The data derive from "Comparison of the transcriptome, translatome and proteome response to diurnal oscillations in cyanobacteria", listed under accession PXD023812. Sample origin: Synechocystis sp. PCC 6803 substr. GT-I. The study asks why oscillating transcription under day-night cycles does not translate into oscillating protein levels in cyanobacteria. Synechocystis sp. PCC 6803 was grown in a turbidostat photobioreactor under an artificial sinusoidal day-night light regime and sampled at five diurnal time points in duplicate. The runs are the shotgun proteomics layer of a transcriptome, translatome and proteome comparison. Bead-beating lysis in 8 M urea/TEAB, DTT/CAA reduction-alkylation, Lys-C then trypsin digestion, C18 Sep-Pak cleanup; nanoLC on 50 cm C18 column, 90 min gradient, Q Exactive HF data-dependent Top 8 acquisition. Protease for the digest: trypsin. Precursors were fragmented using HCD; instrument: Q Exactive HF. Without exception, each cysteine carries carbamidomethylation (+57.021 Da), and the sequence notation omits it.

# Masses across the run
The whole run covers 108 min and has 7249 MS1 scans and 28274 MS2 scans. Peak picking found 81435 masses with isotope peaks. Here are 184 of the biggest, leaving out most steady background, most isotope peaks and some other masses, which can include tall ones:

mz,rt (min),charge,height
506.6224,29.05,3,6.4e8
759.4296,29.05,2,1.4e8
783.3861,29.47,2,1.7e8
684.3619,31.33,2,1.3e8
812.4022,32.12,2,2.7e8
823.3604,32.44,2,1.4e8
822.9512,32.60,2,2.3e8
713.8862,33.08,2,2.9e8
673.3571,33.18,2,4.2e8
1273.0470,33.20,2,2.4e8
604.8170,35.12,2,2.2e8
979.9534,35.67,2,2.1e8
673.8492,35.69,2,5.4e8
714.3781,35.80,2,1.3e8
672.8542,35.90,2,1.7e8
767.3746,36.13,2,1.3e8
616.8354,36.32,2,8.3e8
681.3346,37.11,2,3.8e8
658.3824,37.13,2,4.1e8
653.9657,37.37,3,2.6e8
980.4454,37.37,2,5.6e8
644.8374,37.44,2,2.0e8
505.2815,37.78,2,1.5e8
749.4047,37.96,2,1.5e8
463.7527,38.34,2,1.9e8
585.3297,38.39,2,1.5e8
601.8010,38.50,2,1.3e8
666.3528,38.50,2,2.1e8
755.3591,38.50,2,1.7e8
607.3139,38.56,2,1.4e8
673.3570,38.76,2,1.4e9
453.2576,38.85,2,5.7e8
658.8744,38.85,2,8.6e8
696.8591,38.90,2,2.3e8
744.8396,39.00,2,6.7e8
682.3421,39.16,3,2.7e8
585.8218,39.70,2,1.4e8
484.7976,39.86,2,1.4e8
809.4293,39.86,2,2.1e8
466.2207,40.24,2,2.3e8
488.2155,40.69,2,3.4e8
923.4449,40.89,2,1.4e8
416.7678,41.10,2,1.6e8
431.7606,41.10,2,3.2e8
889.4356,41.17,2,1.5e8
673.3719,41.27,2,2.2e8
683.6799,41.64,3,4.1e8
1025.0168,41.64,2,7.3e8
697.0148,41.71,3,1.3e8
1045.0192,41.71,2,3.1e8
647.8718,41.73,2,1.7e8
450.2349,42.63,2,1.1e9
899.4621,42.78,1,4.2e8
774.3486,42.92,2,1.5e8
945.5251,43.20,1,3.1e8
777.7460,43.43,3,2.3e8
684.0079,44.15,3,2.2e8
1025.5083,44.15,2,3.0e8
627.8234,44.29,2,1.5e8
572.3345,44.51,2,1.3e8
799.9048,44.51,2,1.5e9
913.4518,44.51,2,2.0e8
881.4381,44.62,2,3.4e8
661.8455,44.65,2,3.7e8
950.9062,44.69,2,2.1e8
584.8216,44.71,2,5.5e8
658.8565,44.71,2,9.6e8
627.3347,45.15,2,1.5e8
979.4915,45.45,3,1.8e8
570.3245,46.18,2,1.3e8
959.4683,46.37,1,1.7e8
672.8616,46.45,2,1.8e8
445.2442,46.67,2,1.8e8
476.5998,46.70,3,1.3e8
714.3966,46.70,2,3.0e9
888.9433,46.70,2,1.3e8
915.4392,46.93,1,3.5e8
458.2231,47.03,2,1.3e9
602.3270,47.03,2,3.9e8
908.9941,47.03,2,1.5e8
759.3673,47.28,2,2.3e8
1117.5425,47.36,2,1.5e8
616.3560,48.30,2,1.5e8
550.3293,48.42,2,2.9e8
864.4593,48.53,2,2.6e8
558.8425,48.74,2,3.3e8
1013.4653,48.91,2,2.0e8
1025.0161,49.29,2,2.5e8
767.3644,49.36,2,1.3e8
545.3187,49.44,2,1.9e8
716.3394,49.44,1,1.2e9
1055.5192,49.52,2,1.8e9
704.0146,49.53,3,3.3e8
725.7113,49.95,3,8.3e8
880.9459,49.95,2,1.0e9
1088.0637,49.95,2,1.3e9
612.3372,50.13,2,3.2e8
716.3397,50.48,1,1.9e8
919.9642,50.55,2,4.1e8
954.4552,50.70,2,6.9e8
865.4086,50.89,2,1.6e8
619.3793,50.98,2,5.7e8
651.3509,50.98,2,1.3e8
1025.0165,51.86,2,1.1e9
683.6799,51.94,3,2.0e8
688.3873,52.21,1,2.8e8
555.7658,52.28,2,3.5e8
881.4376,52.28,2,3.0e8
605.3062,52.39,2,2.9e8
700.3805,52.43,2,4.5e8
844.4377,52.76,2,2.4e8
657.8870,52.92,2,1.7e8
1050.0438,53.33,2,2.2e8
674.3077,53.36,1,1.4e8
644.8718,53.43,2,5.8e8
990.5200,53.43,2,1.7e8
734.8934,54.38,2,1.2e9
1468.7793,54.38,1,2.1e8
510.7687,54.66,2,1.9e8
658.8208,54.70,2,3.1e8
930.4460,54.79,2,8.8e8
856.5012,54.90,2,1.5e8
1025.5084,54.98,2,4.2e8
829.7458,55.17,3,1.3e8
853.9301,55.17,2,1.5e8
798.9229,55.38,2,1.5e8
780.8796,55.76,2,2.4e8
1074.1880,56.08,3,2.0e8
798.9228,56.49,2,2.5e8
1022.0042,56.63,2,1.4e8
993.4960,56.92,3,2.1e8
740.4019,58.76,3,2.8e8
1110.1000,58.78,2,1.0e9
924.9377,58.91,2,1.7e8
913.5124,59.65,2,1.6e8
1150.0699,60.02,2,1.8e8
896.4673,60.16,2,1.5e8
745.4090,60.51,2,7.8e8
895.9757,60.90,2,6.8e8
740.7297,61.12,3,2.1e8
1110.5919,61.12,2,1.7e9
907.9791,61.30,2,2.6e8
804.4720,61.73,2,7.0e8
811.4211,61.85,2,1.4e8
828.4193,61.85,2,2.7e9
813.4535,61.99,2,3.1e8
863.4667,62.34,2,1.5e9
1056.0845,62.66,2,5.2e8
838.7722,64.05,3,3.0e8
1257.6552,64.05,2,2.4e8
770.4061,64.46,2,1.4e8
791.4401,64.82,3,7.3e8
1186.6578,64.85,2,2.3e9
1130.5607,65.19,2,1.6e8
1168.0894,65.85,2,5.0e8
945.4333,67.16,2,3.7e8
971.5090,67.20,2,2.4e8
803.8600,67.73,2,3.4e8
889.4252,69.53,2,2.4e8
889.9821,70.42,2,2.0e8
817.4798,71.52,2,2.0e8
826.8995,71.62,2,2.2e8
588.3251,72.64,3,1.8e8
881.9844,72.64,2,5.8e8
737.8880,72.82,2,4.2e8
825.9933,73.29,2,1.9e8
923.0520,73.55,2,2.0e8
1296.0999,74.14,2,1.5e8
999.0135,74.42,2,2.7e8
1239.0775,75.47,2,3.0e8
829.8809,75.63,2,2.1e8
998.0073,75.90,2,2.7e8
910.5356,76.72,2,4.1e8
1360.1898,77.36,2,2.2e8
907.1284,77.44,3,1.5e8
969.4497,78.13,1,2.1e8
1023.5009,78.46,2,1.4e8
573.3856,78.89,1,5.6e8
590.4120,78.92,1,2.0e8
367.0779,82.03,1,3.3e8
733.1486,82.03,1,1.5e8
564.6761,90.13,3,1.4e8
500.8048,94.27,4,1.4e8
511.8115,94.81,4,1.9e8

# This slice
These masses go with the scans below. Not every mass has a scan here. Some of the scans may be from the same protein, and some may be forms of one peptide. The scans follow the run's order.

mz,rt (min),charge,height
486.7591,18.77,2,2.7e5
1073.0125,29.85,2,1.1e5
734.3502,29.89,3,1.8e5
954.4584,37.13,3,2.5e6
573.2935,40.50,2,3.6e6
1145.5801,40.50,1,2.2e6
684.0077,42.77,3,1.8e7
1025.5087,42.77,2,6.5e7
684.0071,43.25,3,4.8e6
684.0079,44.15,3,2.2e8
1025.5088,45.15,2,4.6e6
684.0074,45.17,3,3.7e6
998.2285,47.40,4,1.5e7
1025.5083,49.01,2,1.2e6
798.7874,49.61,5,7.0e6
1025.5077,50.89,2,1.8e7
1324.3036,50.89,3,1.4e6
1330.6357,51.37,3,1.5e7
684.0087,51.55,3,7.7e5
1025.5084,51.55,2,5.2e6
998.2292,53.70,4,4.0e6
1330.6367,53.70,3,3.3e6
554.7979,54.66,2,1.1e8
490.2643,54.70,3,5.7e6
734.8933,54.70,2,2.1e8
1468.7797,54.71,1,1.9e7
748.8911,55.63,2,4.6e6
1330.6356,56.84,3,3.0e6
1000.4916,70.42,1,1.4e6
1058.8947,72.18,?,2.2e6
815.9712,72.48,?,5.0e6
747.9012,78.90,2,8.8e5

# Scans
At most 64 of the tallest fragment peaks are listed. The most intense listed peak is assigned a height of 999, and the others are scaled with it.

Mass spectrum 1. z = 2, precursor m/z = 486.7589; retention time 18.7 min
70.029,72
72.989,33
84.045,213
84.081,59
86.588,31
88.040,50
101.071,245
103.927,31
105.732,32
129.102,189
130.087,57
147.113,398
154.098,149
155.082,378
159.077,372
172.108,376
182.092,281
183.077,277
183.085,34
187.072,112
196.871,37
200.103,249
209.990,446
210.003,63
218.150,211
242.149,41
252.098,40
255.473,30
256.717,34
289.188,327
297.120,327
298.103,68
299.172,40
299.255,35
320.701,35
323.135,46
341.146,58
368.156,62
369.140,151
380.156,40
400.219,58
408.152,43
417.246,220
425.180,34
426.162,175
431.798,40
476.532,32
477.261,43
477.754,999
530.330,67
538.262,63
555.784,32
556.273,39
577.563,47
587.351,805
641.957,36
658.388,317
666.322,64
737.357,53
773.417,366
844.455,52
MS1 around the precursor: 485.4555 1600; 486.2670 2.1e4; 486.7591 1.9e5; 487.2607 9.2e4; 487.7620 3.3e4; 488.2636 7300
Best hit: QAN[Deamidated]AGLQAAK
Reliability: 0.99
Peak annotations: precursor-H2O^2 477.754 | y6 587.351 | y1 147.113 | a2 172.108 | internal-AN[Deamidated]-CO 159.077 | y8 773.417 | y3 289.188 | b3-H2O 297.120 | y7 658.388 | b2-H2O 182.092 | b2-NH3 183.077 | b2 200.103 | a1 101.071 | y4 417.246 | Q-NH3 immonium 84.045 | y2 218.150 | y1-H2O 129.102 | b5-NH3 426.162 | b4-NH3 369.140 | internal-AN[Deamidated] 187.072 | b3-NH3 298.103 | y5 530.330 | b7-H2O 666.322 | b6-H2O 538.262 | b4-H2O 368.156 | K-NH3 immonium 84.081 | y4-NH3 400.219 | y1-NH3 130.087 | b8-H2O 737.357 | y9 844.455 | internal-LQ 242.149 | internal-GLQ 299.172 | b6 556.273 | b5-H2O 425.180

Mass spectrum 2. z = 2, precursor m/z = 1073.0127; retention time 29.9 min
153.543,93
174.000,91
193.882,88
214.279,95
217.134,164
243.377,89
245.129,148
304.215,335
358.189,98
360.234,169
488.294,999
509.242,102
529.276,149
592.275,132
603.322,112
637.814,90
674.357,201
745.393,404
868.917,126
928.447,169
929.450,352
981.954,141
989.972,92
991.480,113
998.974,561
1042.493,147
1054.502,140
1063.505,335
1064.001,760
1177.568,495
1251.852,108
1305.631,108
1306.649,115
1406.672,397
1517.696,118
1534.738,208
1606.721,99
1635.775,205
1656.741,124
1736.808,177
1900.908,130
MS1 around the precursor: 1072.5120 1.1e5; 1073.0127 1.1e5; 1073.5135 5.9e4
Best hit: FPYTTQTQGNNFAADQRGK as its M+1 isotope
Reliability: 0.99
Peak annotations: y4 488.294 | precursor-NH3^2 1064.001 | y18^2 998.974 | y11 1177.568 | y7 745.393 | y13 1406.672 | precursor-H2O^2 1063.505 | y14 1534.738 | y15 1635.775 | y6 674.357 | y16 1736.808 | y3 360.234 | a2 217.134 | b2 245.129 | b5-H2O 592.275 | y16^2 868.917 | b15 1656.741 | y14-NH3 1517.696 | y5 603.322 | y12 1305.631 | b4 509.242 | y18-H2O^2 989.972

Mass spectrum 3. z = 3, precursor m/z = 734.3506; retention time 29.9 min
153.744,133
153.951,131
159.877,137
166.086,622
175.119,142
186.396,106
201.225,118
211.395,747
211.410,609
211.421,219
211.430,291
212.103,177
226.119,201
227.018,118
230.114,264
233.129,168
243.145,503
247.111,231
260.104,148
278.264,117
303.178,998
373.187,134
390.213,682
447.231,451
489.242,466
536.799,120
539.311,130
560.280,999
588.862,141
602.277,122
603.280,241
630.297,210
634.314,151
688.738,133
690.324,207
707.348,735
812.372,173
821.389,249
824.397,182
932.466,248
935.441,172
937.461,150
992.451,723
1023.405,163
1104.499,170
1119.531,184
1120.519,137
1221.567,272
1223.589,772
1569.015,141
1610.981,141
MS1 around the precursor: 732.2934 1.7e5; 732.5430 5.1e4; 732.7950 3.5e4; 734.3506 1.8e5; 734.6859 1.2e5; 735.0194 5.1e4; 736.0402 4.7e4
Best hit: NKFPYTTQTQGNNFAADQR
Reliability: 0.99
Peak annotations: y5 560.280 | y2 303.178 | y6 707.348 | y9 992.451 | b3 390.213 | b2 243.145 | y4 489.242 | y11 1221.567 | internal-TQ 230.114 | y7 821.389 | y6-NH3 690.324 | b2-NH3 226.119 | internal-TQ-H2O 212.103 | y8 935.441 | y1 175.119 | y10 1120.519 | b3-NH3 373.187 | y11-H2O^2 602.277

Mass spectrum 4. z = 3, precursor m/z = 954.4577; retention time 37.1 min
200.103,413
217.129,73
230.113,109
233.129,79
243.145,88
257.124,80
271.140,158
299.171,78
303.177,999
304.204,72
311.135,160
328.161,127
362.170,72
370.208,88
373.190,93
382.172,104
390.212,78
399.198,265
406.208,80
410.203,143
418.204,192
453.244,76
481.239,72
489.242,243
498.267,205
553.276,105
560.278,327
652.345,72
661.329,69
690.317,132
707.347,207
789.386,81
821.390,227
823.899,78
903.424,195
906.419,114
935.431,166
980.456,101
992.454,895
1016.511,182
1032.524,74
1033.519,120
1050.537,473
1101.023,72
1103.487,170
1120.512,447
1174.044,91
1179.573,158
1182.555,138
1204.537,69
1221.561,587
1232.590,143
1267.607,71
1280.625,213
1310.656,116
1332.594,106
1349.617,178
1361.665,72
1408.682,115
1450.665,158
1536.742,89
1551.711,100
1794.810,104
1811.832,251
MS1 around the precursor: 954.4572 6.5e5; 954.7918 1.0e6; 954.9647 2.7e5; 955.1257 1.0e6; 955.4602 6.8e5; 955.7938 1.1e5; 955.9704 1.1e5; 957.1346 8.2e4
Relative to scan 3, the neutral mass is about 660.32 Da heavier. Shared peaks include scan 3's y4, y5, y6, y7, y8, y9, y10 and y11. Moved by the same mass: that scan's b3 to 1050.537 (b10 here).
Best hit: GAAQAVYNKFPYTTQTQGNNFAADQR
Reliability: 0.99
Peak annotations: y2 303.177 | y9 992.454 | y11 1221.561 | b10 1050.537 | y10 1120.512 | b3 200.103 | y5 560.278 | b5 399.198 | y16 1811.832 | y4 489.242 | y7 821.390 | y6 707.347 | b6 498.267 | y3 418.204 | y12 1349.617 | y10-NH3 1103.487 | y8 935.431 | b4-NH3 311.135 | internal-AAQ 271.140 | y13 1450.665 | y20^2 1182.555 | y6-NH3 690.317 | b4 328.161 | b10-NH3 1033.519 | b12 1310.656 | y16^2 906.419 | internal-TQ 230.113 | y12-NH3 1332.594 | internal-YNKF 553.276 | b5-NH3 382.172 | y16-NH3 1794.810 | y14 1551.711 | y20-NH3^2 1174.044 | internal-AQAV 370.208 | internal-NK 243.145 | internal-YNK 406.208 | internal-QAV 299.171 | internal-NKF 390.212 | b10-H2O 1032.524 | y19^2 1101.023 | b6-NH3 481.239 | internal-PYT 362.170 | y22^2 1267.607 | b7 661.329 | y11-NH3 1204.537

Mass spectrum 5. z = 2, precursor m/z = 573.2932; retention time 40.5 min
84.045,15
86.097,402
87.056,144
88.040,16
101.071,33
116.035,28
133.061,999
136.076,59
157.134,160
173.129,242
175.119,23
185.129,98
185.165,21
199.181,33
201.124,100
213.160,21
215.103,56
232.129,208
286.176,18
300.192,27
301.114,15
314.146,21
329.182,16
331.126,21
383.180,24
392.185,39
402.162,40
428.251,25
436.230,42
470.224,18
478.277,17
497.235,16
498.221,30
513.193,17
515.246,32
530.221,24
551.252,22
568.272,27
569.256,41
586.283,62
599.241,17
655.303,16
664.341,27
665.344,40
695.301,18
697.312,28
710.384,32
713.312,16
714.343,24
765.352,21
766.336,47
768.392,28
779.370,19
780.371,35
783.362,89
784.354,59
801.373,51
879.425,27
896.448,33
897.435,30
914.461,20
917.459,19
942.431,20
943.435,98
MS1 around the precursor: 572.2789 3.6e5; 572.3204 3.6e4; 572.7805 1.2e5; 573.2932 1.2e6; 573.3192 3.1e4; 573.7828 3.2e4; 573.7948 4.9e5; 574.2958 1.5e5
Best hit: ALTDNAQSLVN
Reliability: 0.99
Peak annotations: y1 133.061 | L/I immonium 86.097 | internal-SL-CO 173.129 | y2 232.129 | a2 157.134 | N immonium 87.056 | internal-SL 201.124 | b2 185.129 | b8-H2O 783.362 | b6 586.283 | b8-NH3 784.354 | y2-NH3 215.103 | b8 801.373 | b6-NH3 569.256 | internal-TDNA 402.162 | Q immonium 101.071 | b9-H2O 896.448 | b5 515.246 | b5-NH3 498.221 | b9-NH3 897.435 | y1-NH3 116.035 | b7-NH3 697.312 | internal-SLV 300.192 | b6-H2O 568.272 | internal-QSLV 428.251 | b7 714.343 | internal-TDN 331.126 | internal-NAQ 314.146 | internal-LV-CO 185.165 | internal-LV 213.160 | b9 914.461 | b3 286.176 | b5-H2O 497.235 | D immonium 88.040 | internal-QSL 329.182 | Q-NH3 immonium 84.045 | internal-DNA 301.114

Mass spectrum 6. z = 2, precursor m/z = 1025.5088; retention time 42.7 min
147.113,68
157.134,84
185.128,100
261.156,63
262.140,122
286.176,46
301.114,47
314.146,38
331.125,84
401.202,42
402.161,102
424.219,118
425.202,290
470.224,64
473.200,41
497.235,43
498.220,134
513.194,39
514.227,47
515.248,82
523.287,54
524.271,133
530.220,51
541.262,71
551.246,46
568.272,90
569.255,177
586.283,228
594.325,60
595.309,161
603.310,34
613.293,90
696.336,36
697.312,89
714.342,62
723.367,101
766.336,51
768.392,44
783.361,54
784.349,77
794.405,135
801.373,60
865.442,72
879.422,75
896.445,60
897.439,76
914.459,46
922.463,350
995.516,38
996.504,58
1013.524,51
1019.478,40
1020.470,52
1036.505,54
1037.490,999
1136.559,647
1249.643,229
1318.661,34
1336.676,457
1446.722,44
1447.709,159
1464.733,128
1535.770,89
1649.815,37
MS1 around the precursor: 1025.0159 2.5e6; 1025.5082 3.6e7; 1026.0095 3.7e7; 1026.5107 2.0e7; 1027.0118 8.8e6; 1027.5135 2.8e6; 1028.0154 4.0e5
Against scan 5, this peptide measures about 904.43 Da heavier. Shared peaks include scan 5's b2, b3, b5, b6, b7, b8 and b9. Moved by the same mass: that scan's y1 to 1037.490 (y10 here), y2 to 1136.559 (y11 here).
Best hit: ALTDNAQSLVN[Deamidated]GAAQAVYN[Deamidated]K
Reliability: 0.98
Peak annotations: y10 1037.490 | y11 1136.559 | y13 1336.676 | y9 922.463 | y3 425.202 | y12 1249.643 | b6 586.283 | b6-NH3 569.255 | y5 595.309 | y14-NH3 1447.709 | y7 794.405 | b5-NH3 498.220 | y4 524.271 | y14 1464.733 | y2 262.140 | internal-TDNA 402.161 | y6 723.367 | b2 185.128 | b6-H2O 568.272 | y15 1535.770 | b7-NH3 697.312 | internal-TDN 331.125 | a2 157.134 | b5 515.248 | b8-NH3 784.349 | b9-NH3 897.439 | y8 865.442 | y1 147.113 | b7 714.342 | b8 801.373 | b9-H2O 896.445 | b10-NH3 996.504 | b8-H2O 783.361 | y10-NH3 1020.470 | b10 1013.524 | internal-DNA 301.114 | b9 914.459 | b3 286.176 | y15^2 768.392 | y14-H2O 1446.722 | b5-H2O 497.235 | b4 401.202 | internal-NAQ 314.146 | b10-H2O 995.516 | y16 1649.815 | b7-H2O 696.336 | y13-H2O 1318.661

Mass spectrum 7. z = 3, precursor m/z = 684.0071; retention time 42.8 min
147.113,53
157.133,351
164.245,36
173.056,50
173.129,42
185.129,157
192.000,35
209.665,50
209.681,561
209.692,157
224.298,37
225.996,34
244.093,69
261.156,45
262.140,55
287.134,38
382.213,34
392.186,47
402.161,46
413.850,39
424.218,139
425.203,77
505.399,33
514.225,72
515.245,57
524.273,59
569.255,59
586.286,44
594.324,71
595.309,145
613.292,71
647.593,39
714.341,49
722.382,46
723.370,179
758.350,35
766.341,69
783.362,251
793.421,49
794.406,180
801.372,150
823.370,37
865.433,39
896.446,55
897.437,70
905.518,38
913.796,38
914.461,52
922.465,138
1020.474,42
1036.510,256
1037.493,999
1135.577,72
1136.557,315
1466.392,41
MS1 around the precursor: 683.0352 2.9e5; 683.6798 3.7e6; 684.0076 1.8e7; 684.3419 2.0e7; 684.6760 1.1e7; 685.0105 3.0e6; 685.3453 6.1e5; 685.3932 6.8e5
Same neutral mass as scan 6, in a different charge state and at about the same time. Shared peaks include scan 6's y4, y5, y6, y7, y8, y9, y10 and y11.
Best hit: ALTDNAQSLVN[Deamidated]GAAQAVYN[Deamidated]K
Reliability: 0.98
Peak annotations: y10 1037.493 | a2 157.133 | y11 1136.557 | b8-H2O 783.362 | y7 794.406 | y6 723.370 | b2 185.129 | b8 801.372 | y5 595.309 | y9 922.465 | y3 425.203 | b9-NH3 897.437 | internal-N[Deamidated]GA 244.093 | b6-NH3 569.255 | y4 524.273 | b5 515.245 | b9-H2O 896.446 | y2 262.140 | y1 147.113 | b9 914.461 | internal-N[Deamidated]G 173.056 | b7 714.341 | internal-TDNA 402.161 | b6 586.286 | y10-NH3 1020.474 | y8 865.433 | internal-AQS 287.134

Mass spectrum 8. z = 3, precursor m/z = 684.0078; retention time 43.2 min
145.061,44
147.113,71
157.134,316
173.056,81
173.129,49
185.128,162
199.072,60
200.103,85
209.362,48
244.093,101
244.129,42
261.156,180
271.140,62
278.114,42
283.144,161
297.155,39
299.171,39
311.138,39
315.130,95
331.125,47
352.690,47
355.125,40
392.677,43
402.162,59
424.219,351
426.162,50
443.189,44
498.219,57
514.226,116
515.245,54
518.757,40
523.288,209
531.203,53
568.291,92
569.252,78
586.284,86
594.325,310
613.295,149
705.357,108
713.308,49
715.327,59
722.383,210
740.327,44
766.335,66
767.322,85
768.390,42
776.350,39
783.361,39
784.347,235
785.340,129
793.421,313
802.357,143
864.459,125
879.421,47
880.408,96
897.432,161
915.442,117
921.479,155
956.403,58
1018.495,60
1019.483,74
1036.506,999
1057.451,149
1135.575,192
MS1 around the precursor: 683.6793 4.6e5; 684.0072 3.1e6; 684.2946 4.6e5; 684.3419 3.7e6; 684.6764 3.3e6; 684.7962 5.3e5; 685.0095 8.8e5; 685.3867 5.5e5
The same neutral mass as scan 6, in a different charge state and at about the same time. A modification may sit on another residue here, which would move the fragments between the two sites. Recurring here: scan 6's b2, b5, b6, y1 and y15^2.
Best hit: ALTDNAQ[Deamidated]SLVN[Deamidated]GAAQAVYNK
Reliability: 0.98
Peak annotations: y10 1036.506 | y3 424.219 | a2 157.134 | y7 793.421 | y5 594.325 | b8-H2O 784.347 | y6 722.383 | y4 523.288 | y11 1135.575 | y2 261.156 | b2 185.128 | b9-H2O 897.432 | y9 921.479 | b8 802.357 | y8 864.459 | b9 915.442 | y6-NH3 705.357 | internal-N[Deamidated]GA 244.093 | internal-NAQ[Deamidated] 315.130 | y11^2 568.291 | b6 586.284 | internal-AQ 200.103 | internal-N[Deamidated]G 173.056 | b6-NH3 569.252 | y10-NH3 1019.483 | y1 147.113 | internal-AAQ 271.140 | b7 715.327 | internal-TDNA 402.162 | b5-NH3 498.219 | b5 515.245 | internal-TDN 331.125 | internal-N[Deamidated]G-CO 145.061 | y2-NH3 244.129 | internal-YN 278.114 | y15^2 768.390 | y10^2 518.757 | internal-QAV 299.171

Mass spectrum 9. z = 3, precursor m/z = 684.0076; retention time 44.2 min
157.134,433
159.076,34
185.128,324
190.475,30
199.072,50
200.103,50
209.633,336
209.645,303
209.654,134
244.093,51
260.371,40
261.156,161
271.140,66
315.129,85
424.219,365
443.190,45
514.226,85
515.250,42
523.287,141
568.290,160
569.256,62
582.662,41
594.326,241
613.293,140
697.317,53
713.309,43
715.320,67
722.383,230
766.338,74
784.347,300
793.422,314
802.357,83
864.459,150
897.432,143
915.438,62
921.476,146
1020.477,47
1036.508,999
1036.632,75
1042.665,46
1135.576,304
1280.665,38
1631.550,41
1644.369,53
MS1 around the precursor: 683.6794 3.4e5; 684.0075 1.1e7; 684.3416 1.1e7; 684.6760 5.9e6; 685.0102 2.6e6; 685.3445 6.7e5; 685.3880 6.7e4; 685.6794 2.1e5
The same precursor as scan 8. Recurring here: scan 8's y5, y6, y7, y8, y9, y10, y11 and y11^2.
Best hit: ALTDNAQ[Deamidated]SLVN[Deamidated]GAAQAVYNK
Reliability: 0.55
Competing matches: ALTDN[Deamidated]AQSLVN[Deamidated]GAAQAVYNK 0.40
The doubt is over which residue is modified.
Peak annotations (best match): y10 1036.508 | a2 157.134 | y3 424.219 | b2 185.128 | y7 793.422 | y11 1135.576 | b8-H2O 784.347 | y5 594.326 | y6 722.383 | y2 261.156 | y11^2 568.290 | y8 864.459 | y9 921.476 | b9-H2O 897.432 | y4 523.287 | internal-NAQ[Deamidated] 315.129 | b8 802.357 | b7 715.320 | internal-AAQ 271.140 | b9 915.438 | b6-NH3 569.256 | b7-H2O 697.317 | internal-N[Deamidated]GA 244.093 | internal-AQ 200.103 | b5 515.250

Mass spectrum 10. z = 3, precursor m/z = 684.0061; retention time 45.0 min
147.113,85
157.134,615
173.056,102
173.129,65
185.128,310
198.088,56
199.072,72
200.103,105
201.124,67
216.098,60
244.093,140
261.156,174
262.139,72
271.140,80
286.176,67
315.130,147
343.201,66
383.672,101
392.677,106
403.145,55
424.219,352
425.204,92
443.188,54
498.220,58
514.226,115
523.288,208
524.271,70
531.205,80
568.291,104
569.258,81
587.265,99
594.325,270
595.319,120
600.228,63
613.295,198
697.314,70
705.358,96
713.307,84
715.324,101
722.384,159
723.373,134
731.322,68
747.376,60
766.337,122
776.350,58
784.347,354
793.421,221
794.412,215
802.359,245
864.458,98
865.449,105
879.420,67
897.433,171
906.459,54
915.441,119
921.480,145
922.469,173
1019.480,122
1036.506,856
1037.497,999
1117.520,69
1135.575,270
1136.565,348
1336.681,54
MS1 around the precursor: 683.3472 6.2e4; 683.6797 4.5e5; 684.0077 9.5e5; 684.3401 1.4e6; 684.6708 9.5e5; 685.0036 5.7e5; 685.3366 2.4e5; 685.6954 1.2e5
Same precursor as scan 8, but 2 min later. A modification may sit on another residue here, which would move the fragments between the two sites. The peaks in common include scan 8's y5, y6, y7, y8, y9, y10, y11 and y11^2.
Best hit: ALTDN[Deamidated]AQSLVN[Deamidated]GAAQAVYNK
Reliability: 0.95
Peak annotations: y10 1036.506 | a2 157.134 | b8-H2O 784.347 | y3 424.219 | b2 185.128 | y5 594.325 | y11 1135.575 | b8 802.359 | y7 793.421 | y4 523.288 | y2 261.156 | b9-H2O 897.433 | y6 722.384 | internal-N[Deamidated]AQ 315.130 | y9 921.480 | internal-N[Deamidated]GA 244.093 | y14-H2O^2 723.373 | y10-NH3 1019.480 | b9 915.441 | internal-AQ 200.103 | y11^2 568.291 | internal-N[Deamidated]G 173.056 | b7 715.324 | b6 587.265 | y8 864.458 | y6-NH3 705.358 | y1 147.113 | b6-H2O 569.258 | internal-AAQ 271.140 | b7-H2O 697.314 | b3 286.176 | internal-SL 201.124 | internal-SL-CO 173.129 | internal-QS 216.098 | b5-H2O 498.220 | internal-QS-H2O 198.088 | internal-TDN[Deamidated]A 403.145

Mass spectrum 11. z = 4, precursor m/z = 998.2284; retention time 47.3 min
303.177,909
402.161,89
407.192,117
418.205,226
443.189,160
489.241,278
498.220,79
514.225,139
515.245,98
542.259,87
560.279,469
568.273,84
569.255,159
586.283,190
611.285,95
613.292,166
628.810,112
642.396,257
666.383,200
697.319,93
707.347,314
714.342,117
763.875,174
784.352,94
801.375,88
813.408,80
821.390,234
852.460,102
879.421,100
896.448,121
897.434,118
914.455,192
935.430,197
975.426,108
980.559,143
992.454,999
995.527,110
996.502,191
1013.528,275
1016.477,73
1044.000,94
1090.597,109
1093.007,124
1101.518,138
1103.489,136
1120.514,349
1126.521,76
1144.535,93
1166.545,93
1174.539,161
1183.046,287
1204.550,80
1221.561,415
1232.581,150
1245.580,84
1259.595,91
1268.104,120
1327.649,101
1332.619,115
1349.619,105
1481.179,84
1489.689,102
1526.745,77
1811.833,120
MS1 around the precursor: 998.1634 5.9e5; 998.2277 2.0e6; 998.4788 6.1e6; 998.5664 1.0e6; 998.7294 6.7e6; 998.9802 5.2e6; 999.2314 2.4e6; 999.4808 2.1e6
Relative to scan 6, this peptide measures about 1939.88 Da heavier. Shared peaks include that scan's b5, b6, b7, b8, b9 and b10.
Best hit: ALTDNAQSLVN[Deamidated]GAAQAVYN[Deamidated]KFPYTTQTQGNNFAADQR
Reliability: 0.90
Peak annotations: y9 992.454 | y2 303.177 | y5 560.279 | y11 1221.561 | y10 1120.514 | y6 707.347 | y20^2 1183.046 | y4 489.241 | b10 1013.528 | y7 821.390 | y3 418.205 | y8 935.430 | b9 914.455 | b10-NH3 996.502 | b6 586.283 | y20-NH3^2 1174.539 | b6-NH3 569.255 | y21^2 1232.581 | y19^2 1101.518 | y10-NH3 1103.489 | y19-NH3^2 1093.007 | b9-H2O 896.448 | y16 1811.833 | y22^2 1268.104 | b9-NH3 897.434 | internal-YN[Deamidated]K 407.192 | b7 714.342 | y9-NH3 975.426 | y12 1349.619 | b14 1327.649 | b5 515.245 | y11^2 611.285 | b8-NH3 784.352 | y18^2 1044.000 | b7-NH3 697.319 | y22-NH3^2 1259.595 | internal-TDNA 402.161 | b8 801.375 | b6-H2O 568.273 | b5-NH3 498.220 | b16 1526.745

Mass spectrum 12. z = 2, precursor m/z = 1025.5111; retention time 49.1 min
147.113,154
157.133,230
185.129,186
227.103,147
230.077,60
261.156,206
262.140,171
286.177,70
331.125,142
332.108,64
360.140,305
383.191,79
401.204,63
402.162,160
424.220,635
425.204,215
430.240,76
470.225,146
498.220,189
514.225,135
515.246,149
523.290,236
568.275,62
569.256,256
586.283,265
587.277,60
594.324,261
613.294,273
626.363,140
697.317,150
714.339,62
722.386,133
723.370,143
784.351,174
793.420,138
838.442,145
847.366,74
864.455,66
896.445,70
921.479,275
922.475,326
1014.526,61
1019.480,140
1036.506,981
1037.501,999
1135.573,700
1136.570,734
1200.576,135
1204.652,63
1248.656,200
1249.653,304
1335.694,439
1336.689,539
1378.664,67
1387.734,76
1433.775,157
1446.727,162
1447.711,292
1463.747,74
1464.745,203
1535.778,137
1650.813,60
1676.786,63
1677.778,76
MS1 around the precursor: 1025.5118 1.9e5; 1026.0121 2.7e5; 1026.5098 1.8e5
Best hit: ALTDNAQSLVN[Deamidated]GAAQAVYNK as its M+1 isotope
Reliability: 0.60
Competing matches: ALTDNAQ[Deamidated]SLVN[Deamidated]GAAQAVYNK 0.10
Deamidation and a 13C precursor both add about 1 Da.
Peak annotations (best match): y10 13C 1037.501 | y10 1036.506 | y11 13C 1136.570 | y11 1135.573 | y3 424.220 | y13 13C 1336.689 | y13 1335.694 | y9 13C 922.475 | y12 13C 1249.653 | y9 921.479 | b6 586.283 | y5 594.324 | b6-NH3 569.256 | y4 523.290 | a2 157.133 | y2 261.156 | y14 13C 1464.745 | y12 1248.656 | b5-NH3 498.220 | b2 185.129 | b8-NH3 784.351 | y14-NH3 1446.727 | internal-TDNA 402.162 | y1 147.113 | b7-NH3 697.317 | b5 515.246 | y14-H2O^2 723.370 | internal-TDN 331.125 | y10-NH3 1019.480 | y7 793.420 | y6 722.386 | b4-H2O 383.191 | y14 1463.747 | b3 286.177 | b9-H2O 896.445 | y8 864.455 | b4 401.204 | b6-H2O 568.275 | b7 714.339 | internal-DN 230.077

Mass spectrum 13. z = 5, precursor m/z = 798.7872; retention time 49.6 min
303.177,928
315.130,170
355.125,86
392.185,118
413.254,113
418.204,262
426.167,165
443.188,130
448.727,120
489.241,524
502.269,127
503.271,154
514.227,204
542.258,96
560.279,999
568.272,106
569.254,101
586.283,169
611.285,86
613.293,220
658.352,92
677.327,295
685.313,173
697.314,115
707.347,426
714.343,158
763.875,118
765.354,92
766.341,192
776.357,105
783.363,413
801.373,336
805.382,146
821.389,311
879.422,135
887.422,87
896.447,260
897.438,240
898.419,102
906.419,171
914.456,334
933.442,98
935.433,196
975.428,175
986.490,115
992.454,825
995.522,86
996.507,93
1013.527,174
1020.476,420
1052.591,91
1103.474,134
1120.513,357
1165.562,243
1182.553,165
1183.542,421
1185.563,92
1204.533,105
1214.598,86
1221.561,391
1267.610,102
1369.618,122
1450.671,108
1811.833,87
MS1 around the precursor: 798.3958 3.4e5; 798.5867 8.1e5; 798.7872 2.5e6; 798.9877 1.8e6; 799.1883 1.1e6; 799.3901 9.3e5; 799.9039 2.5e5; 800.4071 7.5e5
Best hit: ALTDNAQSLVN[Deamidated]GAAQAVYNKFPYTTQTQGNNFAADQR as its M+1 isotope
Reliability: 0.85
Peak annotations: y5 560.279 | y2 303.177 | y9 992.454 | y4 489.241 | y6 707.347 | b8-H2O 783.363 | y11 1221.561 | y10 1120.513 | b8 801.373 | b9 914.456 | y7 821.389 | y3 418.204 | b9-H2O 896.447 | b9-NH3 897.438 | y8 935.433 | y9-NH3 975.428 | b10 1013.527 | y16^2 906.419 | internal-ADQ 315.130 | b6 586.283 | y20^2 1182.553 | b7 714.343 | b7-NH3 697.314 | y13 1450.671 | b6-H2O 568.272 | y14^2 776.357 | y11-NH3 1204.533 | y22^2 1267.610 | b6-NH3 569.254 | b10-NH3 996.507 | y16 1811.833 | b10-H2O 995.522 | y11^2 611.285

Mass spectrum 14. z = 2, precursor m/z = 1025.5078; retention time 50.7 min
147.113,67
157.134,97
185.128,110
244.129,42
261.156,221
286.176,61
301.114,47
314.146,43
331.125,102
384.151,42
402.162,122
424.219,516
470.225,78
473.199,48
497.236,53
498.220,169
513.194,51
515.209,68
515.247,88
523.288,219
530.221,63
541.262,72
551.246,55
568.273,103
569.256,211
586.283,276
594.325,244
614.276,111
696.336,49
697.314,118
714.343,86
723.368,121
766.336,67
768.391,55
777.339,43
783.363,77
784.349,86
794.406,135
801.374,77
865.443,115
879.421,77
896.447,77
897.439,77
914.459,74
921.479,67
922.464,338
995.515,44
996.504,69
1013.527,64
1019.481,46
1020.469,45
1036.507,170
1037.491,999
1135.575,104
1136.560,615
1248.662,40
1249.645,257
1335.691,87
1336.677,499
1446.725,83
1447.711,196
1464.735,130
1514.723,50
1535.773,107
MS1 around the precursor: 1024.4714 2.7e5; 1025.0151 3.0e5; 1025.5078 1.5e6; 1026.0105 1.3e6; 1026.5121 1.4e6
The same neutral mass as scan 8, in a different charge state, but 8 min later. A modification may sit on another residue here, which would move the fragments between the two sites. The peaks in common include scan 8's b5, b6, y1, y2, y3, y4, y5 and y15^2.
Best hit: ALTDNAQSLVN[Deamidated]GAAQ[Deamidated]AVYNK
Reliability: 0.99
Peak annotations: y10 1037.491 | y11 1136.560 | y3 424.219 | y13 1336.677 | y9 922.464 | b6 586.283 | y12 1249.645 | y5 594.325 | y2 261.156 | y4 523.288 | b6-NH3 569.256 | y14-NH3 1447.711 | b5-NH3 498.220 | y7 794.406 | y14 1464.735 | internal-TDNA 402.162 | y6 723.368 | b7-NH3 697.314 | y8 865.443 | b2 185.128 | y15 1535.773 | b6-H2O 568.273 | internal-TDN 331.125 | a2 157.134 | b5 515.247 | b7 714.343 | b8-NH3 784.349 | y14-H2O 1446.725 | b8-H2O 783.363 | b8 801.374 | b9-H2O 896.447 | b9-NH3 897.439 | b9 914.459 | b10-NH3 996.504 | y1 147.113 | b10 1013.527 | b3 286.176 | y15^2 768.391 | b5-H2O 497.236 | b7-H2O 696.336 | internal-DNA 301.114 | y10-NH3 1020.469 | b10-H2O 995.515 | internal-NAQ 314.146 | y2-NH3 244.129

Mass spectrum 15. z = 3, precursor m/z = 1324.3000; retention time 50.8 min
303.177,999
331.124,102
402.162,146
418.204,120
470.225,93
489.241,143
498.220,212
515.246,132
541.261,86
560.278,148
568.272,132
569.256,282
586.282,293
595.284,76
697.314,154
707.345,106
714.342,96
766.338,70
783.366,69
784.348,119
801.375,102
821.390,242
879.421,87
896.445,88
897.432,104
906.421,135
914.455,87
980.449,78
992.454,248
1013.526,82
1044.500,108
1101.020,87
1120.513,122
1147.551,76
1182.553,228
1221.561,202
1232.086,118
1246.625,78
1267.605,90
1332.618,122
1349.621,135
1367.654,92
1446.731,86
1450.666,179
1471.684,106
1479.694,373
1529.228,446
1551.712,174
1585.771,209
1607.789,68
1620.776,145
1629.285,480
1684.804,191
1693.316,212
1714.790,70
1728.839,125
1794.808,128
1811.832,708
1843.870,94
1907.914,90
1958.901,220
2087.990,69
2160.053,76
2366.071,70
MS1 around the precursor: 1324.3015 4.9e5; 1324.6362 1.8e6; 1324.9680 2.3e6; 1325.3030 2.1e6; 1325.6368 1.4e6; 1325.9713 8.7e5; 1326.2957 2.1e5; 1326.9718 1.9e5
Against scan 11, the neutral mass is about 19.01 Da lighter. The peaks in common include that scan's y5, y6, y7, y9, y10, y11, y12 and y16.
Best hit: ALTDNAQSLVN[Ammonia-loss]GAAQAVYNKFPYTTQTQGNNFAADQR
Reliability: 0.60
Competing matches: ALTDNAQSLVNGAAQ[Ammonia-loss]AVYNKFPYTTQTQGNNFAADQR 0.10
The doubt is over which residue is modified.
Peak annotations (best match): y2 303.177 | y16 1811.832 | y30^2 1629.285 | y28^2 1529.228 | y27^2 1479.694 | b6 586.282 | b6-NH3 569.256 | y9 992.454 | y7 821.390 | y20^2 1182.553 | y17 1958.901 | b5-NH3 498.220 | y31^2 1693.316 | y29^2 1585.771 | y11 1221.561 | y31-NH3^2 1684.804 | y13 1450.666 | y14 1551.712 | b7-NH3 697.314 | y5 560.278 | internal-TDNA 402.162 | y30-NH3^2 1620.776 | y4 489.241 | y12 1349.621 | y16^2 906.421 | b6-H2O 568.272 | b5 515.246 | y16-NH3 1794.808 | y32^2 1728.839 | y10 1120.513 | y3 418.204 | b8-NH3 784.348 | y21^2 1232.086 | y6 707.345 | b9-NH3 897.432 | internal-TDN 331.124 | b8 801.375 | b7 714.342 | y22^2 1267.605 | b9-H2O 896.445 | b9 914.455 | y19^2 1101.020 | b10 1013.526 | b21 2160.053 | y15 1714.790 | b8-H2O 783.366 | b17 1607.789

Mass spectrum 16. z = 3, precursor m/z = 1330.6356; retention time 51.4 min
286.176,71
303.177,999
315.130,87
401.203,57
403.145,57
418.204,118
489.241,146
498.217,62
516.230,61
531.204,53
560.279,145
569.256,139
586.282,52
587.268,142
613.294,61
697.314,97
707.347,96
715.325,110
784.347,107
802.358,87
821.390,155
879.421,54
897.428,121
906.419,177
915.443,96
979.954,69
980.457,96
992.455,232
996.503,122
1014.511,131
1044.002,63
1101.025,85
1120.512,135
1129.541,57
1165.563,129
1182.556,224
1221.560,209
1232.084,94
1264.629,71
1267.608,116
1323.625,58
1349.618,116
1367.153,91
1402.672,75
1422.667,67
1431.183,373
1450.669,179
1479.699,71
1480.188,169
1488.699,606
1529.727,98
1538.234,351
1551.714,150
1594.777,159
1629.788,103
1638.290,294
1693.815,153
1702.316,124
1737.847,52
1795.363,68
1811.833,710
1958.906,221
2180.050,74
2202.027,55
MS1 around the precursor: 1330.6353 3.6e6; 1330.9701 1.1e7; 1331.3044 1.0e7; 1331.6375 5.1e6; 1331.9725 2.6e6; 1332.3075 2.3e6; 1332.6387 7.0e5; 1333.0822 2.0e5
Same neutral mass as scan 11, in a different charge state, but 4 min later. A modification may sit on another residue here, which would move the fragments between the two sites. The peaks in common include that scan's y6, y7, y9, y10, y11, y12, y16 and y18^2.
Best hit: ALTDN[Deamidated]AQSLVN[Deamidated]GAAQAVYNKFPYTTQTQGNNFAADQR
Reliability: 0.99
Peak annotations: y2 303.177 | y16 1811.833 | y27^2 1488.699 | y26^2 1431.183 | y28^2 1538.234 | y30^2 1638.290 | y9 992.455 | y20^2 1182.556 | y17 1958.906 | y11 1221.560 | y13 1450.669 | y16^2 906.419 | y27-NH3^2 1480.188 | y29^2 1594.777 | y7 821.390 | y31-NH3^2 1693.815 | y14 1551.714 | y4 489.241 | y5 560.279 | b6 587.268 | b6-H2O 569.256 | y10 1120.512 | b10 1014.511 | y31^2 1702.316 | b10-H2O 996.503 | b9-H2O 897.428 | y3 418.204 | y22^2 1267.608 | y12 1349.618 | b7 715.325 | b8-H2O 784.347 | y30-NH3^2 1629.788 | y28-NH3^2 1529.727 | b7-H2O 697.314 | b9 915.443 | y17^2 13C 980.457 | y6 707.347 | y21^2 1232.084 | y24^2 1367.153 | internal-N[Deamidated]AQ 315.130 | b8 802.358 | y19^2 1101.025 | y25^2 1402.672 | y27-H2O^2 1479.699 | b3 286.176 | y17^2 979.954 | y33^2 1795.363 | y26-NH3^2 1422.667 | y18^2 1044.002 | b5-H2O 498.217 | b5 516.230 | internal-TDN[Deamidated]A 403.145 | b4 401.203 | b11 1129.541 | y32^2 1737.847

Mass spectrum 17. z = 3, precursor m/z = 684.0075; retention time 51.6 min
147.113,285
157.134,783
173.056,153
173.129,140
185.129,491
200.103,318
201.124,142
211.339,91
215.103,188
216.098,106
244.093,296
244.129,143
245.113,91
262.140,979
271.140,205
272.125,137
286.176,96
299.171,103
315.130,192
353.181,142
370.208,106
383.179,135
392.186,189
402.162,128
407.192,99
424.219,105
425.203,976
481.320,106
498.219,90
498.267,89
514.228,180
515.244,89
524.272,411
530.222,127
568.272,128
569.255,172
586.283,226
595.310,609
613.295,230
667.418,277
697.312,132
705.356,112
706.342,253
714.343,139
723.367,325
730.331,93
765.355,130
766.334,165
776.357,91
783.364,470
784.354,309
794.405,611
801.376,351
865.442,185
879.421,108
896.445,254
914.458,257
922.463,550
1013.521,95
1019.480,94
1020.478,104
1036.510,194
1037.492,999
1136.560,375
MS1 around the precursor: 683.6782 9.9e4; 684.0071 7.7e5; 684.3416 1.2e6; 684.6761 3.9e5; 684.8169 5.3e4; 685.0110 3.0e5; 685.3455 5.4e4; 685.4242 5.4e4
The same neutral mass as scan 14, at another charge. A modification may sit on another residue here, which would move the fragments between the two sites. The peaks in common include scan 14's b10, y1, y6, y7, y8, y9, y10 and y11.
Best hit: ALTDNAQSLVN[Deamidated]GAAQAVYN[Deamidated]K
Reliability: 0.99
Peak annotations: y10 1037.492 | y2 262.140 | y3 425.203 | a2 157.134 | y7 794.405 | y5 595.310 | y9 922.463 | b2 185.129 | b8-H2O 783.364 | y4 524.272 | y11 1136.560 | b8 801.376 | y6 723.367 | internal-AQ 200.103 | b8-NH3 784.354 | internal-N[Deamidated]GA 244.093 | y1 147.113 | b9 914.458 | b9-H2O 896.445 | y6-NH3 706.342 | b6 586.283 | internal-AAQ 271.140 | internal-N[Deamidated]GAA 315.130 | internal-VN[Deamidated] 215.103 | y8 865.442 | b6-NH3 569.255 | internal-N[Deamidated]G 173.056 | y2-H2O 244.129 | internal-SL 201.124 | internal-SL-CO 173.129 | b7 714.343 | internal-VN[Deamidated]G 272.125 | b7-NH3 697.312 | b6-H2O 568.272 | internal-TDNA 402.162 | internal-QS 216.098 | internal-AQAV 370.208 | internal-QAV 299.171 | y3-H2O 407.192 | b3 286.176 | b10 1013.521 | y2-NH3 245.113 | b5-NH3 498.219 | b5 515.244

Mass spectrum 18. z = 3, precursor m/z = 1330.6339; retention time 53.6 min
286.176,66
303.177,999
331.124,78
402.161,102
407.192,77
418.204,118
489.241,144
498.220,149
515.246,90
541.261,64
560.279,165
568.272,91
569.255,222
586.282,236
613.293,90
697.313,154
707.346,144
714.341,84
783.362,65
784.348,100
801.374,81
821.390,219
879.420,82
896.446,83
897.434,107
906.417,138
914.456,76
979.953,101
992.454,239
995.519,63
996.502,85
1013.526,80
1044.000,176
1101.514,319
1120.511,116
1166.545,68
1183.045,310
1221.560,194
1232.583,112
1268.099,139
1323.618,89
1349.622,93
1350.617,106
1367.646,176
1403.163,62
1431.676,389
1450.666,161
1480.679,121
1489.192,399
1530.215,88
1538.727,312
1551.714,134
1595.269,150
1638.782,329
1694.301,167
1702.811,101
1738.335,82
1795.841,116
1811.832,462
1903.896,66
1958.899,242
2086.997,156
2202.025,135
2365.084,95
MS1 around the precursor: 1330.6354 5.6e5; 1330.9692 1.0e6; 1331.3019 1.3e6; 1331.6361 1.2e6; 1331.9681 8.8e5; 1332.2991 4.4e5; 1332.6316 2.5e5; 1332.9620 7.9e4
The same neutral mass as scan 11, in a different charge state, but 6 min later. Shared peaks include scan 11's y11, y12, y16, y18^2, y19^2, y20^2, y21^2 and y22^2.
Best hit: ALTDNAQSLVN[Deamidated]GAAQAVYN[Deamidated]KFPYTTQTQGNNFAADQR
Reliability: 0.99
Peak annotations: y2 303.177 | y16 1811.832 | y27^2 1489.192 | y26^2 1431.676 | y30^2 1638.782 | y19^2 1101.514 | y28^2 1538.727 | y20^2 1183.045 | y17 1958.899 | y9 992.454 | b6 586.282 | b6-NH3 569.255 | y7 821.390 | y11 1221.560 | y24^2 1367.646 | y18^2 1044.000 | y31-NH3^2 1694.301 | y5 560.279 | y13 1450.666 | y18 2086.997 | b7-NH3 697.313 | y29^2 1595.269 | b5-NH3 498.220 | y6 707.346 | y4 489.241 | y22^2 1268.099 | y16^2 906.417 | y19 2202.025 | y14 1551.714 | y27-NH3^2 1480.679 | y3 418.204 | y10 1120.511 | y21^2 1232.583 | b9-NH3 897.434 | y12 13C 1350.617 | internal-TDNA 402.161 | y17^2 979.953 | y31^2 1702.811 | b8-NH3 784.348 | y20 2365.084 | y12 1349.622 | b6-H2O 568.272 | b5 515.246 | y23-NH3^2 1323.618 | y28-NH3^2 1530.215 | b10-NH3 996.502 | b7 714.341 | b9-H2O 896.446 | y32^2 1738.335 | b8 801.374 | b10 1013.526 | internal-TDN 331.124 | internal-YN[Deamidated]K 407.192 | b9 914.456 | b19 1903.896 | b3 286.176 | b8-H2O 783.362 | b10-H2O 995.519 | y25^2 1403.163

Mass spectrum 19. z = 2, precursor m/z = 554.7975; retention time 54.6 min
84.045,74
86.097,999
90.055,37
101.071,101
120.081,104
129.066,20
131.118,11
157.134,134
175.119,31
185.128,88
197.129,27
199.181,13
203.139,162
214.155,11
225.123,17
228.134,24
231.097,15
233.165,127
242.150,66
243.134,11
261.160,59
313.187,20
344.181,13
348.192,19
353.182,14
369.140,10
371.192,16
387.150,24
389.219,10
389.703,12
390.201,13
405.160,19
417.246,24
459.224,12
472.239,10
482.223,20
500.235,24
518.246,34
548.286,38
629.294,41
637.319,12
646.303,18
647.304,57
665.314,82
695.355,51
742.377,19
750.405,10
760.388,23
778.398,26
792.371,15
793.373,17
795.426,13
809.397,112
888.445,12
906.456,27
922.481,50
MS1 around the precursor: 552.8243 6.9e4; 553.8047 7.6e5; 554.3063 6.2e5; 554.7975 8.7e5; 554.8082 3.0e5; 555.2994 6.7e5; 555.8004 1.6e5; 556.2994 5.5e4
Best hit: FLSSTELQIA
Reliability: 0.99
Peak annotations: L/I immonium 86.097 | y2 203.139 | a2 233.165 | F immonium 120.081 | Q immonium 101.071 | y2-H2O 185.128 | b6 665.314 | E-H2O immonium 84.045 | internal-LQ 242.150 | b2 261.160 | b6-H2O 647.304 | y1 90.055 | b8 906.456 | b7 778.398 | b7-H2O 760.388 | y3-H2O 313.187 | internal-SSTE 405.160 | b3 348.192 | internal-EL-H2O 225.123 | internal-ELQ 371.192 | internal-TE 231.097 | internal-ELQ-H2O 353.182 | internal-TEL 344.181 | a6 637.319 | b8-H2O 888.445 | internal-LQ-CO 214.155 | internal-EL 243.134 | internal-TELQ 472.239 | a7 750.405

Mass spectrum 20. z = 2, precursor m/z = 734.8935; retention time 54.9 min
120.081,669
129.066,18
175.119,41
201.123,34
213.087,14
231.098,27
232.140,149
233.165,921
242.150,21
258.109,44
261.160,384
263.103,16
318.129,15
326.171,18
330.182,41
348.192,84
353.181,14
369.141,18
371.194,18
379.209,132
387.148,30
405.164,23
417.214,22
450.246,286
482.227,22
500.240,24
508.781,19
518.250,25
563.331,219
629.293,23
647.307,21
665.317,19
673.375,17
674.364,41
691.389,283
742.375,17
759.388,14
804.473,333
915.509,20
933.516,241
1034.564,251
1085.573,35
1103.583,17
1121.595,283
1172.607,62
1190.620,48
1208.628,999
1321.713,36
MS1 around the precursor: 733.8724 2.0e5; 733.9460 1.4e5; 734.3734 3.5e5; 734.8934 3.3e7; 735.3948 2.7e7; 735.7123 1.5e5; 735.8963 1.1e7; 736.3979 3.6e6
Relative to scan 19, this peptide measures about 360.19 Da heavier. Shared peaks include that scan's b2, b3 and b6. Shifted by that mass: scan 19's y1 to 450.246 (y4 here), y2 to 563.331 (y5 here).
Best hit: FLSSTELQIAFGR
Reliability: 0.99
Peak annotations: y11 1208.628 | a2 233.165 | F immonium 120.081 | b2 261.160 | y7 804.473 | y4 450.246 | y6 691.389 | y10 1121.595 | y9 1034.564 | y8 933.516 | y5 563.331 | y2 232.140 | y3 379.209 | b3 348.192 | y11-H2O 1190.620 | y1 175.119 | y6-NH3 674.364 | b3-H2O 330.182 | y12 1321.713 | internal-LS 201.123 | internal-TE 231.098 | internal-SSTE 405.164 | b4-H2O 417.214 | internal-LQ 242.150 | b6-H2O 647.307 | y8-H2O 915.509 | y9-H2O^2 508.781 | b6 665.317 | internal-ELQ 371.194 | y10-H2O 1103.583 | internal-STE 318.129 | internal-ELQ-H2O 353.181 | internal-TE-H2O 213.087

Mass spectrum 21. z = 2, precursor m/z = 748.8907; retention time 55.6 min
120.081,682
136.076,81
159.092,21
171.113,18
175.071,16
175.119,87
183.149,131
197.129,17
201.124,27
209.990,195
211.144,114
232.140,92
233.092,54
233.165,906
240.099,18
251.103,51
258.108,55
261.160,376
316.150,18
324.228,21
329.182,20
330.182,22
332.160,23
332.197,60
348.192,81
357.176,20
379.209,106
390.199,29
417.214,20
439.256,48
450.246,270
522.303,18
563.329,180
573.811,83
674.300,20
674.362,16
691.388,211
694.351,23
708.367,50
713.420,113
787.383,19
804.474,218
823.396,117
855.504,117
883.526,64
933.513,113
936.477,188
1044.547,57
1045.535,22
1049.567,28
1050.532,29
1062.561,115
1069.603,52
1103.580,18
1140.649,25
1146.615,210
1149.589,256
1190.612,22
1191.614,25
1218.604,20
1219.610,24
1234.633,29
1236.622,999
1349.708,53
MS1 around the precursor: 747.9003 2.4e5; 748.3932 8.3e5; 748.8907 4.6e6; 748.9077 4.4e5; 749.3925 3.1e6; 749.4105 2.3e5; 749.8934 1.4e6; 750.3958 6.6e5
Relative to scan 20, the neutral mass is about 27.99 Da heavier. The peaks in common include that scan's y1, y2, y3, y4, y5, y6, y7 and y8. Moved by the same mass: scan 20's y9 to 1062.561, y10 to 1149.589, y11 to 1236.622, y12 to 1349.708.
Best hit: FLSST[Formyl]ELQIAFGR
Reliability: 0.90
Peak annotations: y11 1236.622 | a2 233.165 | F immonium 120.081 | b2 261.160 | y4 450.246 | y10 1149.589 | y7 804.474 | y6 691.388 | y5 563.329 | y9 1062.561 | y8 933.513 | y3 379.209 | y2 232.140 | y1 175.119 | b3 348.192 | internal-IAF 332.197 | y9-H2O 1044.547 | y12 1349.708 | internal-LS 201.124 | y11-H2O 13C 1219.610 | b3-H2O 330.182 | y9-NH3 1045.535 | b4-H2O 417.214 | y11-H2O 1218.604 | y6-NH3 674.362 | internal-SS 175.071

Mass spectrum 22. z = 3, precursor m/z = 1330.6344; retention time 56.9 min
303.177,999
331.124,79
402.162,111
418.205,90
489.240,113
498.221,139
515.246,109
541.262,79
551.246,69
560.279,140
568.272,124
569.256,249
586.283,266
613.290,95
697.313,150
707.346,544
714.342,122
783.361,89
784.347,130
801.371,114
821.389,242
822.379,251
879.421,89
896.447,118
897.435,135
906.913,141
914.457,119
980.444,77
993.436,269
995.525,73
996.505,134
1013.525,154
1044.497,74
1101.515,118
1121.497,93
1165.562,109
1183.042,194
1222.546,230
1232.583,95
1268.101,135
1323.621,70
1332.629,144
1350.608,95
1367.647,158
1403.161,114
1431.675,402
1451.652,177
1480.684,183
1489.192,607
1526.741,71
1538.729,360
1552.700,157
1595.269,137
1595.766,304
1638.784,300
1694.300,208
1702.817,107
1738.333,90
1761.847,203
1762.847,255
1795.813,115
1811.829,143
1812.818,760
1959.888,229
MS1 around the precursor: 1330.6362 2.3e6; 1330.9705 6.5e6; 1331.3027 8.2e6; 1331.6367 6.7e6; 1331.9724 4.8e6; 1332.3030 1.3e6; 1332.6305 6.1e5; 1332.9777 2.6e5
Same precursor as scan 18, but 3 min later. A modification may sit on another residue here, which would move the fragments between the two sites. Recurring here: scan 18's y25^2, y26^2, y27^2, y28^2, y29^2, y30^2, y31^2 and y32^2.
Best hit: ALTDNAQSLVN[Deamidated]GAAQAVYNKFPYTTQTQGNN[Deamidated]FAADQR
Reliability: 0.60
Competing matches: ALTDNAQSLVN[Deamidated]GAAQAVYNKFPYTTQTQGN[Deamidated]NFAADQR 0.40
The doubt is over which residue is modified.
Peak annotations (best match): y2 303.177 | y16 1812.818 | y27^2 1489.192 | y6 707.346 | y26^2 1431.675 | y28^2 1538.729 | y29^2 13C 1595.766 | y30^2 1638.784 | y9 993.436 | b6 586.283 | y7 822.379 | b6-NH3 569.256 | y11 1222.546 | y17 1959.888 | y31-NH3^2 1694.300 | y20^2 1183.042 | y27-NH3^2 1480.684 | y13 1451.652 | y24^2 1367.647 | y14 1552.700 | b10 1013.525 | b7-NH3 697.313 | y16^2 906.913 | y5 560.279 | b5-NH3 498.221 | y29^2 1595.269 | y22^2 1268.101 | b9-NH3 897.435 | b10-NH3 996.505 | b8-NH3 784.347 | b6-H2O 568.272 | b7 714.342 | b9 914.457 | b9-H2O 896.447 | y19^2 1101.515 | b8 801.371 | y25^2 1403.161 | y4 489.240 | internal-TDNA 402.162 | b5 515.246 | y31^2 1702.817 | y12 1350.608 | y21^2 1232.583 | y10 1121.497 | y3 418.205 | y32^2 1738.333 | b8-H2O 783.361 | internal-TDN 331.124 | y17^2 980.444 | y18^2 1044.497 | b10-H2O 995.525 | b16 1526.741 | y23-NH3^2 1323.621

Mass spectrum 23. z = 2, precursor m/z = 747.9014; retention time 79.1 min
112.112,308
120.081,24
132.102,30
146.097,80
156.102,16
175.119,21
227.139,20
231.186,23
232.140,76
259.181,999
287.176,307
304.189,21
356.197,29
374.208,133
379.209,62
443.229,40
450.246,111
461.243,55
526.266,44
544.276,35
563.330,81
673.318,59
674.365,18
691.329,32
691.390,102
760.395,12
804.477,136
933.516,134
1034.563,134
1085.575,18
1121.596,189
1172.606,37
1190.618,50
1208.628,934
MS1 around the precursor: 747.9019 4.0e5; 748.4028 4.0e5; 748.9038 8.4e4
Against scan 20, the neutral mass is about 26.02 Da heavier. Recurring here: scan 20's y4, y5, y6, y7, y8, y9, y10 and y11. Moved by the same mass: scan 20's b2 to 287.176, b3 to 374.208, b6 to 691.329.
Best hit: [Delta:H(2)C(2)]-FLSSTELQIAFGR
Reliability: 0.80
Peak annotations: a2 259.181 | y11 1208.628 | b2 287.176 | y10 1121.596 | y7 804.477 | y8 933.516 | y9 1034.563 | b3 374.208 | y4 450.246 | y6 691.390 | y5 563.330 | a1 146.097 | y2 232.140 | y3 379.209 | b6-H2O 673.318 | b4 461.243 | y11-H2O 1190.618 | b4-H2O 443.229 | b5-H2O 544.276 | b6 691.329 | b3-H2O 356.197 | F immonium 120.081 | y1 175.119 | y6-NH3 674.365

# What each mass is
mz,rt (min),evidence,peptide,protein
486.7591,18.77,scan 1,QAN[Deamidated]AGLQAAK,cpcA
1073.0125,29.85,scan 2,FPYTTQTQGNNFAADQRGK as its M+1 isotope,cpcA
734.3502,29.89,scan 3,NKFPYTTQTQGNNFAADQR,cpcA
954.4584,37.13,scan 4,GAAQAVYNKFPYTTQTQGNNFAADQR,cpcA
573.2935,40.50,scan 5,ALTDNAQSLVN,cpcA
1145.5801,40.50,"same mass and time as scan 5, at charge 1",ALTDNAQSLVN,cpcA
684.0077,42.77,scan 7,ALTDNAQSLVN[Deamidated]GAAQAVYN[Deamidated]K,cpcA
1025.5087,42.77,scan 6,ALTDNAQSLVN[Deamidated]GAAQAVYN[Deamidated]K,cpcA
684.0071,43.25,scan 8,ALTDNAQ[Deamidated]SLVN[Deamidated]GAAQAVYNK,cpcA
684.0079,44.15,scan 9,ALTDNAQ[Deamidated]SLVN[Deamidated]GAAQAVYNK (site uncertain),cpcA
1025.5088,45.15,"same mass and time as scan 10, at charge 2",ALTDN[Deamidated]AQSLVN[Deamidated]GAAQAVYNK,cpcA
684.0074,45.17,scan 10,ALTDN[Deamidated]AQSLVN[Deamidated]GAAQAVYNK,cpcA
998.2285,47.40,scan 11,ALTDNAQSLVN[Deamidated]GAAQAVYN[Deamidated]KFPYTTQTQGNNFAADQR,cpcA
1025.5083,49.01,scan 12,ALTDNAQSLVN[Deamidated]GAAQAVYNK as its M+1 isotope (uncertain),"cpcA, if the peptide is right"
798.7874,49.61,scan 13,ALTDNAQSLVN[Deamidated]GAAQAVYNKFPYTTQTQGNNFAADQR as its M+1 isotope,cpcA
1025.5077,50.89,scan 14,ALTDNAQSLVN[Deamidated]GAAQ[Deamidated]AVYNK,cpcA
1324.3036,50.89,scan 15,ALTDNAQSLVN[Ammonia-loss]GAAQAVYNKFPYTTQTQGNNFAADQR (uncertain),"cpcA, if the peptide is right"
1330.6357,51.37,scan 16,ALTDN[Deamidated]AQSLVN[Deamidated]GAAQAVYNKFPYTTQTQGNNFAADQR,cpcA
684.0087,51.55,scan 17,ALTDNAQSLVN[Deamidated]GAAQAVYN[Deamidated]K,cpcA
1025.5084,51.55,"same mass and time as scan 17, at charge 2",ALTDNAQSLVN[Deamidated]GAAQAVYN[Deamidated]K,cpcA
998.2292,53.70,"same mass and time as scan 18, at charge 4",ALTDNAQSLVN[Deamidated]GAAQAVYN[Deamidated]KFPYTTQTQGNNFAADQR,cpcA
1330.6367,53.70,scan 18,ALTDNAQSLVN[Deamidated]GAAQAVYN[Deamidated]KFPYTTQTQGNNFAADQR,cpcA
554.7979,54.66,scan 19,FLSSTELQIA,cpcA
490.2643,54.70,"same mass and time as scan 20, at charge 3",FLSSTELQIAFGR,cpcA
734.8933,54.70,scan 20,FLSSTELQIAFGR,cpcA
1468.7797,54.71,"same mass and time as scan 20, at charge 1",FLSSTELQIAFGR,cpcA
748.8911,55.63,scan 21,FLSST[Formyl]ELQIAFGR,cpcA
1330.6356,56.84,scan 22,ALTDNAQSLVN[Deamidated]GAAQAVYNKFPYTTQTQGNN[Deamidated]FAADQR (site uncertain),cpcA
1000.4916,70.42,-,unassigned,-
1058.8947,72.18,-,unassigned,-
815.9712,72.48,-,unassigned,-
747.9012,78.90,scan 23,[Delta:H(2)C(2)]-FLSSTELQIAFGR (uncertain),"cpcA, if the peptide is right"

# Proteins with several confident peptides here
- Scans 1, 2, 3, 4, 5, 6, 7, 8, 9, 10, 11, 13, 14, 16, 17, 18, 19, 20, 21 and 22: 9 peptides of C-phycocyanin alpha subunit (cpcA, Q54715). These scans cover residues 18-30 and 33-81 of its 162 residues. Scans 12, 15 and 23 may belong here too.